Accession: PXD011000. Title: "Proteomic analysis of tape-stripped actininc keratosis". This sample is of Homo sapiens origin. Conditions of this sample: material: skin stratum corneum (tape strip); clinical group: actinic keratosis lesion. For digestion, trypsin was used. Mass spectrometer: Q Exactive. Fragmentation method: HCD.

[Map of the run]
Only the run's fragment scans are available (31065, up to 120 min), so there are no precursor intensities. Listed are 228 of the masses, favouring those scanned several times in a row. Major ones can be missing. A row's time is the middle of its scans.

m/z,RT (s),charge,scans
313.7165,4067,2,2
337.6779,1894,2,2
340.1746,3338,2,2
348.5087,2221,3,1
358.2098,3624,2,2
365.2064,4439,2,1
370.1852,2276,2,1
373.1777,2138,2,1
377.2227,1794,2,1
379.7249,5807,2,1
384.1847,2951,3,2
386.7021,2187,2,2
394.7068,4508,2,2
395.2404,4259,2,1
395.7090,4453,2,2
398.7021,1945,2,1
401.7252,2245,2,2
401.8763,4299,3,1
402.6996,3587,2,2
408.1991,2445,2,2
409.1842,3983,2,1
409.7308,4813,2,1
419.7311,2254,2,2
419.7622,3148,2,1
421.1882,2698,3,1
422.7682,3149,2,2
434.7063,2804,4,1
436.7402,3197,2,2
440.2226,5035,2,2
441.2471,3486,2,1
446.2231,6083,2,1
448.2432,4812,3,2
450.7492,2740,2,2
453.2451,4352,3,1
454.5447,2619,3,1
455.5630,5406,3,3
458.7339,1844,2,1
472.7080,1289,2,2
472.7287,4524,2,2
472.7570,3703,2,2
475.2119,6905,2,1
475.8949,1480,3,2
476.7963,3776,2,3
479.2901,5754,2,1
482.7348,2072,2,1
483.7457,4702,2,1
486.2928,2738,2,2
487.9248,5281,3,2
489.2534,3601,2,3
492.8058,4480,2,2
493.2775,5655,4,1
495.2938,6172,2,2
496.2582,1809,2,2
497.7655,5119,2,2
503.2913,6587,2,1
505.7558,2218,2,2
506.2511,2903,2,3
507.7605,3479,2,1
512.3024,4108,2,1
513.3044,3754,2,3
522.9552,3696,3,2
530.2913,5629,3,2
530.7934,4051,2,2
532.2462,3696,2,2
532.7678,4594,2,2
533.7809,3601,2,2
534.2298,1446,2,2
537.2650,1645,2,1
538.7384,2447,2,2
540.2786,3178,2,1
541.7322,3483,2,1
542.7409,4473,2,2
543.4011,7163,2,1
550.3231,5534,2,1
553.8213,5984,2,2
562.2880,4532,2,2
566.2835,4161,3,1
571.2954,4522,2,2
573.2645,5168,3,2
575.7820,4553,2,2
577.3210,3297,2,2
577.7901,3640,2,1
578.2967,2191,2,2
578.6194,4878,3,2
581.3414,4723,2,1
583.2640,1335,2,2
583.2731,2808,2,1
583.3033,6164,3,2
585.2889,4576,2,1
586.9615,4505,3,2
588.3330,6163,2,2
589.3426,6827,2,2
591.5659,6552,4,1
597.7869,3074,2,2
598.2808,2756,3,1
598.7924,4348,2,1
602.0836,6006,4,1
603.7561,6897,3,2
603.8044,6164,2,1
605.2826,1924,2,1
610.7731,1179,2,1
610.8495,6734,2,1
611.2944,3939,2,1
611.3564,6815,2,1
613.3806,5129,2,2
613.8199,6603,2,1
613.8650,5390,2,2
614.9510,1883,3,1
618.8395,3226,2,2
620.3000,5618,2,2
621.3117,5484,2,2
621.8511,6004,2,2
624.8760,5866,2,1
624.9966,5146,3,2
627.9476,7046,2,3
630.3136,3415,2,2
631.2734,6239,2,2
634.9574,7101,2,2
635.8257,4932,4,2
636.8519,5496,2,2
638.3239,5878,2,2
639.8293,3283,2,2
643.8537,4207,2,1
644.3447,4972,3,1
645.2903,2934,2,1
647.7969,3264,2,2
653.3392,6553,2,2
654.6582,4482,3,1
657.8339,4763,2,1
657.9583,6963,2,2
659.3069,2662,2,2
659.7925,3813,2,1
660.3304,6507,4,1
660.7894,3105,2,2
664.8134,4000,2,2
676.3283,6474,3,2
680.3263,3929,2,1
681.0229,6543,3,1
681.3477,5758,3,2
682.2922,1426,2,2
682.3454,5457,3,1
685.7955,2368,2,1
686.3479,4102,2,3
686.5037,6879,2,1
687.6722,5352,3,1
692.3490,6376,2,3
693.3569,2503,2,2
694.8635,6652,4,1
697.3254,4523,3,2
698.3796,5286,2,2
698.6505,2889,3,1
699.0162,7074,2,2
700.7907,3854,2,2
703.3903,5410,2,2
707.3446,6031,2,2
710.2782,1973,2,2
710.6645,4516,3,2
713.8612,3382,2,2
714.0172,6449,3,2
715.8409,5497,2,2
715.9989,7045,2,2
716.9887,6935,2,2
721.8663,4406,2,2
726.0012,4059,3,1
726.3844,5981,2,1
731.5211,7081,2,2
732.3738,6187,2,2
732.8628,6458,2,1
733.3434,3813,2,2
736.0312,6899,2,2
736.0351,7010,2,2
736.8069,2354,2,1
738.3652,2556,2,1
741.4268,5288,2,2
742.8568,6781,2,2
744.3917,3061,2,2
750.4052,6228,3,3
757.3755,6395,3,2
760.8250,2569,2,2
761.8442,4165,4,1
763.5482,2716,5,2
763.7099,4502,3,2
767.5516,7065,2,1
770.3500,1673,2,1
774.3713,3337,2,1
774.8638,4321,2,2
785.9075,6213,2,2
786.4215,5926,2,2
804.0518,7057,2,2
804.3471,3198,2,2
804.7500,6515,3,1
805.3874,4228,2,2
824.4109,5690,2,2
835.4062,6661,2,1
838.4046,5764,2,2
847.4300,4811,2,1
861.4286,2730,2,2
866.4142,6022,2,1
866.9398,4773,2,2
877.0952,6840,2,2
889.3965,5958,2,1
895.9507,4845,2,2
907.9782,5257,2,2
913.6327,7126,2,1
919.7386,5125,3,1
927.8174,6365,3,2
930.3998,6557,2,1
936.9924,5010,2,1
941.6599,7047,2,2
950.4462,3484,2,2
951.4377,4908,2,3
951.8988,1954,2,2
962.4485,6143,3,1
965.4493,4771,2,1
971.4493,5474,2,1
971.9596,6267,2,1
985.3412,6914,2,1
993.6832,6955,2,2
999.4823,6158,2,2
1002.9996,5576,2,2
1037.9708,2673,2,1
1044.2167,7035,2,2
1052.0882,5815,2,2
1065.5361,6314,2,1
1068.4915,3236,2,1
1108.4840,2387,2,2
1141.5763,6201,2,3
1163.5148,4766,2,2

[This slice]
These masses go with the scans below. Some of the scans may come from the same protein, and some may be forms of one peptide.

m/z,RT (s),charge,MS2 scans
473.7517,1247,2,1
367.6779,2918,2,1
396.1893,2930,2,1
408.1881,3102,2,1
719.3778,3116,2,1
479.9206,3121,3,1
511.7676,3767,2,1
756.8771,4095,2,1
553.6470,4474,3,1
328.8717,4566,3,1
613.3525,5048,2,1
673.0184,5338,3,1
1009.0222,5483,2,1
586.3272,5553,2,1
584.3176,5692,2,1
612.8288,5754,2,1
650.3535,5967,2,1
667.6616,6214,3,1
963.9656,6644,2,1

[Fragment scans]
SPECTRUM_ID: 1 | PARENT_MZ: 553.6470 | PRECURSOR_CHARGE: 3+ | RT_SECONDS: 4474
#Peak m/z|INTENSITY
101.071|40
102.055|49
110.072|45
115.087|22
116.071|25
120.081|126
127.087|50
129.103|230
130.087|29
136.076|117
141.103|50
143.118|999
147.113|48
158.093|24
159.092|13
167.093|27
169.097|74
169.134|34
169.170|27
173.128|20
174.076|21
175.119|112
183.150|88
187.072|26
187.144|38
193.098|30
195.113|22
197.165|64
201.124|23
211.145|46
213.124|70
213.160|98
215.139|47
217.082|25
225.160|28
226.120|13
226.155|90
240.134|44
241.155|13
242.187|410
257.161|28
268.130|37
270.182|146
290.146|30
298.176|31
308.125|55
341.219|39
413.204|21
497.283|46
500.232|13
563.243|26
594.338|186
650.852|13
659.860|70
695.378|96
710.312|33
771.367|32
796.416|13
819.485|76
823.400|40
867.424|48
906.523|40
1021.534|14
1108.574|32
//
Fragment ions:
143.118: a1
242.187: a2
594.338: y5
270.182: b2
175.119: y1
695.378: y13^2+
226.155: PK internal
183.150: PI-CO internal
819.485: y7
169.097: AP internal
659.860: y12^2+
141.103: AP-CO internal
497.283: y4
211.145: PI internal
101.071: Imm-Q
906.523: y8
341.219: b3
1108.574: y10
298.176: PIS internal
158.093: y1-NH3
201.124: IS internal
195.113: PP internal
413.204: PISD internal
173.128: IS-CO internal
1021.534: y9
500.232: PISDS internal
650.852: y12-H2O^2+
226.120: PQ internal
Rank 1: (cam)-IVAPISDSPKPPPQR, likely

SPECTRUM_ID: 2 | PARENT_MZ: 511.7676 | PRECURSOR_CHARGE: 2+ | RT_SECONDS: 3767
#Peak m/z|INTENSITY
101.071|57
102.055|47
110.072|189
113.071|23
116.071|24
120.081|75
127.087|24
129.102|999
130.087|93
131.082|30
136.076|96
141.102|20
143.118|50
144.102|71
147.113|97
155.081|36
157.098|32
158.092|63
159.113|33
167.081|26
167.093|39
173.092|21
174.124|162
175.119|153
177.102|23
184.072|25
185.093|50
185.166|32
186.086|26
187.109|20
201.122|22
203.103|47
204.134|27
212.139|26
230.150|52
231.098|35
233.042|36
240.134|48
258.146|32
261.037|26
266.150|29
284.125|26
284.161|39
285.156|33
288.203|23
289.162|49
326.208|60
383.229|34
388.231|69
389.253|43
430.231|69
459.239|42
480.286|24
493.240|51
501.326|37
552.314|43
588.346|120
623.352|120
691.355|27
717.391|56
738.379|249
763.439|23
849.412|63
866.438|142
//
Fragment ions:
129.102: a1
738.379: y6
175.119: y1
866.438: y7
623.352: y5
136.076: Imm-Y
158.092: y1-NH3
849.412: y7-NH3
101.071: Imm-Q
389.253: y3
552.314: y4
285.156: b2
157.098: b1
288.203: y2
Rank 1: (cam)-VQDAYTLR, very likely

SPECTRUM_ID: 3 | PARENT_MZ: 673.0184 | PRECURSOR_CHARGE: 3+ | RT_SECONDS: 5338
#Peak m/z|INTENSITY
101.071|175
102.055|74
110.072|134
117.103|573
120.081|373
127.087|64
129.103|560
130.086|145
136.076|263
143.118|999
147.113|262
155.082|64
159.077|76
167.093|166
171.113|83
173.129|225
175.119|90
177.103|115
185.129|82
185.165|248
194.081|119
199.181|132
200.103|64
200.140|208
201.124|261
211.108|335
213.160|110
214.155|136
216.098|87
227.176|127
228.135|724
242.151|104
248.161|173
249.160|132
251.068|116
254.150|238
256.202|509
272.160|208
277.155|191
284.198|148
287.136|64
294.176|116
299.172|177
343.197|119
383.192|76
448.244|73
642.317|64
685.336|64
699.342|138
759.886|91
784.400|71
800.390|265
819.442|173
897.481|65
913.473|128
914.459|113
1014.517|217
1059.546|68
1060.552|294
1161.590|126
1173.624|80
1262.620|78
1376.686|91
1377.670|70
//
Fragment ions:
228.135: b2
129.103: y1-H2O
120.081: Imm-F
211.108: b2-NH3
800.390: y7
147.113: y1
254.150: ASL-H2O internal
1014.517: y9
200.140: a2
272.160: ASL internal
299.172: b3
101.071: Imm-Q
248.161: y2
130.086: y1-NH3
699.342: y6
110.072: Imm-H
913.473: y8
1161.590: y10
343.197: ASLA internal
759.886: y14^2+
1376.686: y12
102.055: Imm-E
448.244: y4
642.317: y5
287.136: QAS internal
Rank 1: VQASLAANTFTITGH(cam)AETK, likely

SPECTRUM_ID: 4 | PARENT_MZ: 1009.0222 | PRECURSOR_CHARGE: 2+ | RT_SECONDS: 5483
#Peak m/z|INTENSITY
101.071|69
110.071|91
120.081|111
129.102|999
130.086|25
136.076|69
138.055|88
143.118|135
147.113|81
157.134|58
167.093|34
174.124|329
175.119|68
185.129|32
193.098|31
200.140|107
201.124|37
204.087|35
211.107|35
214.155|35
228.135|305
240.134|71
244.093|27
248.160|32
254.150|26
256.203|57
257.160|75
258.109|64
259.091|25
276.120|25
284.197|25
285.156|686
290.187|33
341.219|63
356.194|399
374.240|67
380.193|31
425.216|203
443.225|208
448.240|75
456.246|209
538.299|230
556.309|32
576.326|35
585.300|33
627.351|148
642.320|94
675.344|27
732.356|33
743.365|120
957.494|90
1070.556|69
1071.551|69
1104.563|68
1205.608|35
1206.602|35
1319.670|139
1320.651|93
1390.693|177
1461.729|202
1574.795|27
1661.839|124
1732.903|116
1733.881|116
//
Fragment ions:
129.102: a1
285.156: b2
356.194: b3
538.299: b5-H2O
443.225: b4
425.216: b4-H2O
1461.729: y14
1390.693: y13
627.351: b6
1319.670: y12
1661.839: y16
743.365: y7
1732.903: y17
120.081: Imm-F
642.320: y6
110.071: Imm-H
957.494: y9
147.113: y1
257.160: a2
448.240: y4
101.071: Imm-Q
1104.563: y10
157.134: LA-CO internal
201.124: SL internal
1206.602: y11 iso1
1205.608: y11
585.300: y5
185.129: LA internal
556.309: b5
248.160: y2
1574.795: y15
130.086: y1-NH3
Rank 1: (cam)-VQASLAANTFTITGHAETK, likely

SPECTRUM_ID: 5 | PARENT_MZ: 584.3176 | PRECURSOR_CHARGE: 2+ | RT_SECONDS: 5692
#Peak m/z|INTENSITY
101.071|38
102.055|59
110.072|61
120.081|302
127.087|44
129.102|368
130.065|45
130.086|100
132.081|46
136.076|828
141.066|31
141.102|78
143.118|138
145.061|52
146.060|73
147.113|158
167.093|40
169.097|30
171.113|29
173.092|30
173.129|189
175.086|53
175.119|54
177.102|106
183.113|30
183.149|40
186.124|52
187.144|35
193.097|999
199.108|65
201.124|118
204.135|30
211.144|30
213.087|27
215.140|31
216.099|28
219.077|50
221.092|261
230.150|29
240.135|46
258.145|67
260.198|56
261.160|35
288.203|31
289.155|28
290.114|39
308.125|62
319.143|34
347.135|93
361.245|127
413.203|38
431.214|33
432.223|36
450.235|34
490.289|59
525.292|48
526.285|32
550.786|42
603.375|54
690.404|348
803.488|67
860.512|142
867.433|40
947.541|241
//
Fragment ions:
193.097: a2
136.076: Imm-Y
129.102: y1-H2O
690.404: y6
221.092: b2
947.541: y9
173.129: IS-CO internal
147.113: y1
860.512: y8
143.118: GI-CO internal
361.245: y3
201.124: IS internal
130.086: y1-NH3
347.135: b4-H2O
258.145: SGI internal
803.488: y7
308.125: b3
490.289: y4
102.055: Imm-E
260.198: y2
603.375: y5
145.061: SG internal
240.135: SGI-H2O internal
290.114: b3-H2O
187.144: TL-CO internal
431.214: SLET internal
215.140: TL internal
183.113: IS-H2O internal
171.113: GI internal
Rank 1: GYSGISLETLK, near certain

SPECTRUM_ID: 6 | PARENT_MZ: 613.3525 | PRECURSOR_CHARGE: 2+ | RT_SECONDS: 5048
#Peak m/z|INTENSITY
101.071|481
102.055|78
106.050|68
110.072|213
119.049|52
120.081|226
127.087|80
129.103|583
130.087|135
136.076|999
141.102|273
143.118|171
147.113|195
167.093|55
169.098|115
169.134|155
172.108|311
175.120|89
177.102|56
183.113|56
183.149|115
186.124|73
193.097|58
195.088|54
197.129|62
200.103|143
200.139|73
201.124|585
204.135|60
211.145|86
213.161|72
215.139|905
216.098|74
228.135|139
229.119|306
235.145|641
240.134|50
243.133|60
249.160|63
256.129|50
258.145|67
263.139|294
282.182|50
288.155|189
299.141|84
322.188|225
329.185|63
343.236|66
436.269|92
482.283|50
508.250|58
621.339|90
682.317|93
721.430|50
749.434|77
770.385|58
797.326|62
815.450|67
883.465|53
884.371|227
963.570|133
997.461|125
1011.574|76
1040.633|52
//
Fragment ions:
136.076: Imm-Y
215.139: y2
235.145: a2
263.139: b2
110.072: Imm-H
963.570: y9
436.269: HGLK internal
102.055: Imm-E
1011.574: b9
343.236: y3
197.129: y2-H2O
770.385: b7
883.465: b8
482.283: y9^2+
721.430: y7
Rank 1: YVLEAHGLKPV, near certain

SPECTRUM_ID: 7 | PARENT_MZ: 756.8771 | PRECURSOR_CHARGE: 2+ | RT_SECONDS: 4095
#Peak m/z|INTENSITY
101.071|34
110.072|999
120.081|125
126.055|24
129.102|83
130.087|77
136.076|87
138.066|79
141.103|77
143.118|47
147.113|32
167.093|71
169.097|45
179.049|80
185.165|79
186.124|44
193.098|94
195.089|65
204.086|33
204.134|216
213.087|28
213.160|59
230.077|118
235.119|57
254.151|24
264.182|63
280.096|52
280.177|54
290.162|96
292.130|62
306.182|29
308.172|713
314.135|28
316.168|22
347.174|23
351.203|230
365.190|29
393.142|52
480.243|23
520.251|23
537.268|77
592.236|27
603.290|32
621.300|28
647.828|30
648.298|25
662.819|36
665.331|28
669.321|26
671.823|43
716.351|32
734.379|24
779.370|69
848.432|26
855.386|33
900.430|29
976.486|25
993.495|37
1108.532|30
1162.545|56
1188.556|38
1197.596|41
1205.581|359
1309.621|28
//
Fragment ions: nothing assigned
Rank 1: none found

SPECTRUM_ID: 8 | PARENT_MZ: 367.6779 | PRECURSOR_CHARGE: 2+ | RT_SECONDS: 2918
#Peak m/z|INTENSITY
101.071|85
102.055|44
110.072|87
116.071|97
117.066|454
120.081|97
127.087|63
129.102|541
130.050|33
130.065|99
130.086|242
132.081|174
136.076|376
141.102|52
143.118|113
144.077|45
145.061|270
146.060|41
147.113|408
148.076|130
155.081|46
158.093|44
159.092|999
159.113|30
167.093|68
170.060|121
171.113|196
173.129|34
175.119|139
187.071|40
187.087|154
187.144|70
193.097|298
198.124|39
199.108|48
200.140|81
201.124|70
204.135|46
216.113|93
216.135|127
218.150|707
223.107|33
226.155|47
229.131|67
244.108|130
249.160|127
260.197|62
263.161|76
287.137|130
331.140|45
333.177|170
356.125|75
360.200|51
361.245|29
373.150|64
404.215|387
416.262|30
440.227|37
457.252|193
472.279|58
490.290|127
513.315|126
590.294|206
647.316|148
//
Fragment ions:
159.092: Imm-W
218.150: y2
129.102: y1-H2O
117.066: a2
147.113: y1
404.215: y4
145.061: b2
130.086: y1-NH3
590.294: y5
333.177: y3
647.316: y6
244.108: GW internal
287.137: y5-NH3^2+
216.113: GW-CO internal
200.140: y2-H2O
201.124: y2-NH3
373.150: WAD internal
331.140: b3
187.071: AD internal
Rank 1: SGWADAK, near certain

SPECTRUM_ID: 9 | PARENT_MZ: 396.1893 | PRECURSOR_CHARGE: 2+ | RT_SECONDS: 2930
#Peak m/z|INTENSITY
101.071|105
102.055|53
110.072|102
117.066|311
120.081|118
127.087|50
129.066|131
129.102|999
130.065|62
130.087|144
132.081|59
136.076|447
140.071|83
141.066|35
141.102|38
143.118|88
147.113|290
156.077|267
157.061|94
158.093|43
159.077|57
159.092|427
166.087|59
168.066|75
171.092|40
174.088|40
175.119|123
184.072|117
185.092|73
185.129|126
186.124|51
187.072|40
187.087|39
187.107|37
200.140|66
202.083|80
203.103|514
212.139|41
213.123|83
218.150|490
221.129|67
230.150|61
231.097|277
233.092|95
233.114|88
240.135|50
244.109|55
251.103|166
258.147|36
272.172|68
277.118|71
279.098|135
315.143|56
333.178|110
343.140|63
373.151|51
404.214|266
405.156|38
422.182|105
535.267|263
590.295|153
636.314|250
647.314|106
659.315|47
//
Compared with scan 8, this peptide measures about 57.02 Da heavier. The peaks in common include scan 8's y1, y2, y3, y4, y5 and y6. Moved by the same mass: scan 8's b2 to 202.083.
Fragment ions:
129.102: y1-H2O
218.150: y2
159.092: Imm-W
117.066: a1
147.113: y1
404.214: y4
590.295: y5
130.087: y1-NH3
184.072: b2-H2O
333.178: y3
647.314: y6
202.083: b2
200.140: y2-H2O
315.143: GWA internal
373.151: WAD internal
174.088: a2
Rank 1: (cam)-SGWADAK, very likely

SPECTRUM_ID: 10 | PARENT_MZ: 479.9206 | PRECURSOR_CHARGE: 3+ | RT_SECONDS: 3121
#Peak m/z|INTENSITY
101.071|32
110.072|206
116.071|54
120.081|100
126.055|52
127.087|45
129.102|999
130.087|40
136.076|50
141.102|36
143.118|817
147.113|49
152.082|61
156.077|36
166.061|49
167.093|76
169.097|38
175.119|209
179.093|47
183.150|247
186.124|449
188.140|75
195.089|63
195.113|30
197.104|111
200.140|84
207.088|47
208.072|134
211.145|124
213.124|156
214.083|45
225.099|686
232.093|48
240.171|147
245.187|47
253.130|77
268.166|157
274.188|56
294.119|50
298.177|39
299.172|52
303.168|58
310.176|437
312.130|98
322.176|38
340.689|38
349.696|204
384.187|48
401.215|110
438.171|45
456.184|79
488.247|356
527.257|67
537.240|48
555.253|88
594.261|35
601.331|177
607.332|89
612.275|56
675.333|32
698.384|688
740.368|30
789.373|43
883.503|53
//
Fragment ions:
698.384: y6
225.099: b2
186.124: GK internal
488.247: y4
183.150: PL-CO internal
175.119: y1
110.072: Imm-H
349.696: y6^2+
601.331: y5
211.145: PL internal
197.104: a2
401.215: y3
312.130: b3
607.332: y12^2+
555.253: b6
456.184: b5
527.257: a6
612.275: b7
883.503: y8
294.119: b3-H2O
537.240: b6-H2O
232.093: SSG internal
384.187: y3-NH3
207.088: b2-H2O
214.083: SSG-H2O internal
438.171: b5-H2O
298.177: PLS internal
340.689: y6-H2O^2+
594.261: b7-H2O
740.368: b8
Rank 1: SHSSGVGKPLSPER, near certain

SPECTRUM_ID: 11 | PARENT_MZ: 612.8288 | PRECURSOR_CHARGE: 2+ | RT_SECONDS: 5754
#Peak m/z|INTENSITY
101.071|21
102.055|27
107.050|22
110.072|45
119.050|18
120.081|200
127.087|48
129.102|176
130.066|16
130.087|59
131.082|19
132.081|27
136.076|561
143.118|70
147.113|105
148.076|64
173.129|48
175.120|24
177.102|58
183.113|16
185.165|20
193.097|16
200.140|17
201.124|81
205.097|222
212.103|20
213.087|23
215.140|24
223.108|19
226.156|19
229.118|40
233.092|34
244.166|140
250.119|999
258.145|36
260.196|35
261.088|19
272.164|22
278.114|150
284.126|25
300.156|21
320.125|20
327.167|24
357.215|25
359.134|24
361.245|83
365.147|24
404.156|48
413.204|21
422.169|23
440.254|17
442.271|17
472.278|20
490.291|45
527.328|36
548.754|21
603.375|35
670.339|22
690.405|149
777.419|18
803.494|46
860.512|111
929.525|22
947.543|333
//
Compared with scan 5, this peptide measures about 57.02 Da heavier. Recurring here: scan 5's y2, y3, y4, y5, y6, y7, y8 and y9. Shifted by that mass: that scan's b2 to 278.114, b3 to 365.147.
Fragment ions:
250.119: a2
136.076: Imm-Y
947.543: y9
129.102: y1-H2O
278.114: b2
690.405: y6
860.512: y8
147.113: y1
361.245: y3
201.124: IS internal
130.087: y1-NH3
404.156: b4-H2O
173.129: IS-CO internal
803.494: y7
490.291: y4
258.145: SGI internal
260.196: y2
603.375: y5
102.055: Imm-E
215.140: TL internal
365.147: b3
422.169: b4
929.525: y9-H2O
472.278: y4-H2O
183.113: IS-H2O internal
Rank 1: (cam)-GYSGISLETLK, likely

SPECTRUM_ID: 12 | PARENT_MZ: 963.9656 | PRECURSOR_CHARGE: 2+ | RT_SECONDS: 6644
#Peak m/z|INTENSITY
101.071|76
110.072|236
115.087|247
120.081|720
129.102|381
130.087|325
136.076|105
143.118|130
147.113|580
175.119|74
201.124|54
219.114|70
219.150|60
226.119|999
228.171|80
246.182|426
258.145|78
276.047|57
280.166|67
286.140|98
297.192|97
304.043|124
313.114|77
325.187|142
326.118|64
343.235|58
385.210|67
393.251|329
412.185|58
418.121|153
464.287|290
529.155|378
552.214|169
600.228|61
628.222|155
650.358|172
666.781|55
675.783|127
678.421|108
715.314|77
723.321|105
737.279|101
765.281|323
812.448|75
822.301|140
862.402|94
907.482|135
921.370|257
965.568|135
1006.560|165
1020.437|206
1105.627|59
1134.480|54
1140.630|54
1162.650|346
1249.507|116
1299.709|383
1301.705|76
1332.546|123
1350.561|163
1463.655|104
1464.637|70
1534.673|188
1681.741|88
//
Fragment ions:
226.119: PQ internal
120.081: Imm-F
147.113: y1
246.182: y2
1299.709: y12
129.102: y1-H2O
529.155: b4
1162.650: y11
393.251: y3
130.087: y1-NH3
765.281: b6
464.287: y4
921.370: b8
110.072: Imm-H
1020.437: b9
1534.673: b14
650.358: y12^2+
1006.560: y9
1350.561: b12
628.222: b5
325.187: PQV internal
822.301: b7
907.482: y8
675.783: b12^2+
304.043: b2
1332.546: b12-H2O
1249.507: b11
678.421: y6
723.321: b13-H2O^2+
1463.655: b13
1681.741: b15
228.171: y2-H2O
101.071: Imm-Q
812.448: y15^2+
219.114: AF internal
600.228: a5
1105.627: y10
276.047: a2
666.781: b12-H2O^2+
1134.480: b10
Rank 1: C(pyrocam)C(cam)PQVHGVVNDTIAFVK, very likely

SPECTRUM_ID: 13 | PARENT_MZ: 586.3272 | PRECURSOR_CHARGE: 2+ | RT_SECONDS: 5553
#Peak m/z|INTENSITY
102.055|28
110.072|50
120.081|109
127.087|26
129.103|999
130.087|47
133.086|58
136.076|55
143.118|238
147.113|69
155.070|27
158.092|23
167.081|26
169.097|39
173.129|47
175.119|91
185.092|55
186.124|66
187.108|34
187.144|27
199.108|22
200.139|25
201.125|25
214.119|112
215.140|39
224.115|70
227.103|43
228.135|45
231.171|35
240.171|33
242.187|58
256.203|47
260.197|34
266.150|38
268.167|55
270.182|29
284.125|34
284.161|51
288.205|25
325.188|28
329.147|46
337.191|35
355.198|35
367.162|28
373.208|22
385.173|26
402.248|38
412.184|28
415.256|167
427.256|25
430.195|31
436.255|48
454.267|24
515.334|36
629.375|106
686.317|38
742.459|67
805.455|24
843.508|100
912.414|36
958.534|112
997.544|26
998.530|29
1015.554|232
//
Fragment ions:
129.103: a1
1015.554: y9
958.534: y8
214.119: b2
629.375: y5
843.508: y7
175.119: y1
742.459: y6
186.124: a2
329.147: b3
228.135: LN internal
215.140: TL internal
402.248: y3
515.334: y4
430.195: b4
998.530: y9-NH3
412.184: b4-H2O
187.144: TL-CO internal
288.205: y2
200.139: LN-CO internal
158.092: y1-NH3
Rank 1: (cam)-VGDTLNLNLR, very likely

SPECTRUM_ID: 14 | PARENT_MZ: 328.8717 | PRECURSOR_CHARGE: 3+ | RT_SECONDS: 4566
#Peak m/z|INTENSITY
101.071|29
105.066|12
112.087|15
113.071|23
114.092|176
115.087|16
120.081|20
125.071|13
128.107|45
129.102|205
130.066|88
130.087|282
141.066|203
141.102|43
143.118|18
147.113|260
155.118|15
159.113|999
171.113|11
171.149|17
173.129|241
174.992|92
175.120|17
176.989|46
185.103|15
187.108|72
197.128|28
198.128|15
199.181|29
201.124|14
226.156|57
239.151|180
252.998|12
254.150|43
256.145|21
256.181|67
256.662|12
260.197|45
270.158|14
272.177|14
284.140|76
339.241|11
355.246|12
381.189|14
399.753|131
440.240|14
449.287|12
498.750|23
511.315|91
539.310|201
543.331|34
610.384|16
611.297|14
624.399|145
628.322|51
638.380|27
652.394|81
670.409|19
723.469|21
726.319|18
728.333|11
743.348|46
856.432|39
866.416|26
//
Fragment ions:
159.113: a2
130.087: y1-NH3
147.113: y1
129.102: y1-H2O
539.310: VRPW internal
399.753: y6^2+
187.108: b2
260.197: y2
543.331: y4
112.087: Imm-R-NH3
440.240: RPW internal
449.287: y7^2+
355.246: VVR internal
Rank 1: SVVRPWIK, near certain

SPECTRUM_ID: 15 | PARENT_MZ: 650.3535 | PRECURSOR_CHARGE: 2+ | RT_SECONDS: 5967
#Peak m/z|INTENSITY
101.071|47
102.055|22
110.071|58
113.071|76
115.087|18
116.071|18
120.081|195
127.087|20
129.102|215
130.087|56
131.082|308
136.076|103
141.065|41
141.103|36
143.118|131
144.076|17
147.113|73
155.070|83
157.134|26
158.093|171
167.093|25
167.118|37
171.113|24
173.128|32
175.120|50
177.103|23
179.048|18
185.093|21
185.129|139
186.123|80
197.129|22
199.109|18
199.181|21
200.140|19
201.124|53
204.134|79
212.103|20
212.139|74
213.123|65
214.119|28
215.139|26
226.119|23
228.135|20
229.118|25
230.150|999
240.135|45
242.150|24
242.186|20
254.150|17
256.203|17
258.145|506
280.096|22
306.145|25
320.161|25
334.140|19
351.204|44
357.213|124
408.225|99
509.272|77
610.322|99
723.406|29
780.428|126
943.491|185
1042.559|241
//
Fragment ions:
230.150: a2
258.145: b2
131.082: a1
1042.559: y10
129.102: y1-H2O
120.081: Imm-F
943.491: y9
143.118: GI-CO internal
780.428: y8
357.213: b3
136.076: Imm-Y
610.322: y6
408.225: y4
186.123: y2-H2O
204.134: y2
509.272: y5
147.113: y1
130.087: y1-NH3
240.135: b2-H2O
351.204: y3
723.406: y7
215.139: IT internal
320.161: VYG internal
306.145: TGF internal
171.113: GI internal
197.129: IT-H2O internal
Rank 1: (cam)-TVVYGITTGFGK, likely

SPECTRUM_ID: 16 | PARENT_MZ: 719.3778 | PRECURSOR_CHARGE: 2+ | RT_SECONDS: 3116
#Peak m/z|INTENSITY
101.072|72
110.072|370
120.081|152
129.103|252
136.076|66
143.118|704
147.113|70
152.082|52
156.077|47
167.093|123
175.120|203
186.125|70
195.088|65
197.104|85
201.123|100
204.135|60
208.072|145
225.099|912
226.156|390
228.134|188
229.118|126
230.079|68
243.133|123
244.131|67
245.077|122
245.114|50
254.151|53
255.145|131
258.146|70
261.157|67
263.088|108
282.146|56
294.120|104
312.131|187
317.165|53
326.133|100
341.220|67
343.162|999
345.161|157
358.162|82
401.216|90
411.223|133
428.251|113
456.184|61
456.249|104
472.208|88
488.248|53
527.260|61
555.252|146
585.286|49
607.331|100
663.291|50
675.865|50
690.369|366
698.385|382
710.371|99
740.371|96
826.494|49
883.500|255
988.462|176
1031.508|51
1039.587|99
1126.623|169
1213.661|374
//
Same neutral mass as scan 10, in a different charge state and at about the same time. Recurring here: that scan's b6, b8, y1, y3, y4, y6, y8 and y12^2+.
Fragment ions:
225.099: b2
698.385: y6
1213.661: y12
110.072: Imm-H
883.500: y8
175.120: y1
312.131: b3
1126.623: y11
555.252: b6
294.120: b3-H2O
607.331: y12^2+
1039.587: y10
710.371: precursor-H2O^2+
740.371: b8
401.216: y3
197.104: a2
244.131: SGV internal
527.260: a6
456.184: b5
488.248: y4
675.865: y13^2+
Rank 1: SHSSGVGKPLSPER, near certain

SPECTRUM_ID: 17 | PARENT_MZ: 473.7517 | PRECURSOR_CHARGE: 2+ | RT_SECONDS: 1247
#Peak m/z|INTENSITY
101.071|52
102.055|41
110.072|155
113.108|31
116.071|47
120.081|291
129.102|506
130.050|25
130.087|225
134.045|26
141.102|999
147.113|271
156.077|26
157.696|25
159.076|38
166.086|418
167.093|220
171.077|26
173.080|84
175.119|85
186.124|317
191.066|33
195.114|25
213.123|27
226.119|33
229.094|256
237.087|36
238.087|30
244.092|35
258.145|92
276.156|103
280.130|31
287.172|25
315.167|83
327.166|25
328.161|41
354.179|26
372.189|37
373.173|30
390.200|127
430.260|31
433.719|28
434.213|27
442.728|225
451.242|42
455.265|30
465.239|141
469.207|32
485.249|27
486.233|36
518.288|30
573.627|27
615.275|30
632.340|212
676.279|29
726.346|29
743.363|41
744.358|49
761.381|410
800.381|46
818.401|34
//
Fragment ions:
129.102: y1-H2O
761.381: y6
186.124: b1
147.113: y1
130.087: y1-NH3
632.340: y5
465.239: precursor-NH3^2+
390.200: y3
276.156: y2
258.145: y2-H2O
315.167: b2
744.358: y6-NH3
102.055: Imm-E
743.363: y6-H2O
372.189: y3-H2O
486.233: ENKN internal
373.173: y3-NH3
287.172: a2
Rank 1: (cam)-KENKNEK, very likely

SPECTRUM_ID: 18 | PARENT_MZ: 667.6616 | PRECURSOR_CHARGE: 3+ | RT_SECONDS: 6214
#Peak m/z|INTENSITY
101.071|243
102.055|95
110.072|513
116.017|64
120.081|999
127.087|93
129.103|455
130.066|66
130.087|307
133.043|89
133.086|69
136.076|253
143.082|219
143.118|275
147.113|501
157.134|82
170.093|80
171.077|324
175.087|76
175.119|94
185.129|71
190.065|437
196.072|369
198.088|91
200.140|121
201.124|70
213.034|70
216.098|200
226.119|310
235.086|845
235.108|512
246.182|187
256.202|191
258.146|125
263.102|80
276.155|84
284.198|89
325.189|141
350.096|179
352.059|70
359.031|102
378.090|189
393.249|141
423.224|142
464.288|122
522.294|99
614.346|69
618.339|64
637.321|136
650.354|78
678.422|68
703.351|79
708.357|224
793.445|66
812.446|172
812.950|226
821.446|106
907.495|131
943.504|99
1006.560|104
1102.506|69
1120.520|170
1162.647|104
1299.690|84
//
Compared with scan 12, this peptide measures about 74.05 Da heavier. Shared peaks include that scan's y4, y6, y8, y9, y11, y12, y12^2+ and y15^2+. Moved by the same mass: that scan's b2 to 378.090.
Fragment ions:
120.081: Imm-F
110.072: Imm-H
147.113: y1
129.103: y1-H2O
190.065: a1
130.087: y1-NH3
101.071: Imm-Q
812.950: y15^2+ iso1
378.090: b2
246.182: y2
350.096: a2
812.446: y15^2+
325.189: PQV internal
393.249: y3
907.495: y8
464.288: y4
1162.647: y11
1006.560: y9
133.043: Imm-C(cam)
1299.690: y12
650.354: y12^2+
678.422: y6
793.445: y7
618.339: PQVHGV internal
Rank 1: (cam)-C(cam)C(cam)PQVHGVVNDTIAFVK, very likely

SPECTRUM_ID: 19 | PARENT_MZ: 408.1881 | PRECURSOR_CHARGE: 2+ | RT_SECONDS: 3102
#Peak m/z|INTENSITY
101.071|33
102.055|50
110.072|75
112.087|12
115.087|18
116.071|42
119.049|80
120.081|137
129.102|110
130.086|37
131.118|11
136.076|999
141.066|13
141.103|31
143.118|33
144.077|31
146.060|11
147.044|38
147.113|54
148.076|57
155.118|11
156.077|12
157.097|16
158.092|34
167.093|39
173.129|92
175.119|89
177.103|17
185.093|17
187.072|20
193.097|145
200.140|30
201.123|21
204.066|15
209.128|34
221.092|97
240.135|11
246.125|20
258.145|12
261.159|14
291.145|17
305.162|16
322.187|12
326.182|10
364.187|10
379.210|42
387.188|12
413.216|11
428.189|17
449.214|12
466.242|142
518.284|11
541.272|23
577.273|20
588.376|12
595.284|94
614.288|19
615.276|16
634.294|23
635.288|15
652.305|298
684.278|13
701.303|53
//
Fragment ions:
136.076: Imm-Y
652.305: y6
193.097: a2
466.242: y4
120.081: Imm-F
221.092: b2
595.284: y5
175.119: y1
102.055: Imm-E
379.210: y3
158.092: y1-NH3
634.294: y6-H2O
577.273: y5-H2O
187.072: GE internal
449.214: y4-NH3
112.087: Imm-R-NH3
Rank 1: YGESFGR, very likely

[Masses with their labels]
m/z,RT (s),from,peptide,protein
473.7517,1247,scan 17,(cam)-KENKNEK,S100A9
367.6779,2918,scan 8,SGWADAK,HAL
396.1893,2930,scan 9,(cam)-SGWADAK,HAL
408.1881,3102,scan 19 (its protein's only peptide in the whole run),YGESFGR,ZKSCAN2 (rests on one peptide)
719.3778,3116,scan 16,SHSSGVGKPLSPER,HAL
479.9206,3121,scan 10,SHSSGVGKPLSPER,HAL
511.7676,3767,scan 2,(cam)-VQDAYTLR,HAL
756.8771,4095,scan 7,unlabelled,-
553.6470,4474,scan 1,(cam)-IVAPISDSPKPPPQR (uncertain),"PGLS, if the peptide is right"
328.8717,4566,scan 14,SVVRPWIK,HAL
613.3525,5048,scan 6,YVLEAHGLKPV,HAL
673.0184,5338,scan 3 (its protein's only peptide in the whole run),VQASLAANTFTITGH(cam)AETK (uncertain),"BTF3, if the peptide is right (rests on one peptide)"
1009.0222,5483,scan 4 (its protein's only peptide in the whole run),(cam)-VQASLAANTFTITGHAETK (uncertain),"BTF3, if the peptide is right (rests on one peptide)"
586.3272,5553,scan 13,(cam)-VGDTLNLNLR,C4A (or a close relative)
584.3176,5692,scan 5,GYSGISLETLK,HAL
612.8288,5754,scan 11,(cam)-GYSGISLETLK (uncertain),"HAL, if the peptide is right"
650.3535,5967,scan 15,(cam)-TVVYGITTGFGK (uncertain),"HAL, if the peptide is right"
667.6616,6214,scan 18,(cam)-C(cam)C(cam)PQVHGVVNDTIAFVK,HAL
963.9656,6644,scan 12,C(pyrocam)C(cam)PQVHGVVNDTIAFVK,HAL

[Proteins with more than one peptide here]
- Scans 2, 5, 6, 8, 9, 10, 12, 14, 16 and 18: 7 peptides of Histidine ammonia-lyase (HAL, P42357). These scans cover residues 193-206, 221-231, 278-295, 391-415 and 585-592 of its 657 residues. Scans 11 and 15 may belong here too.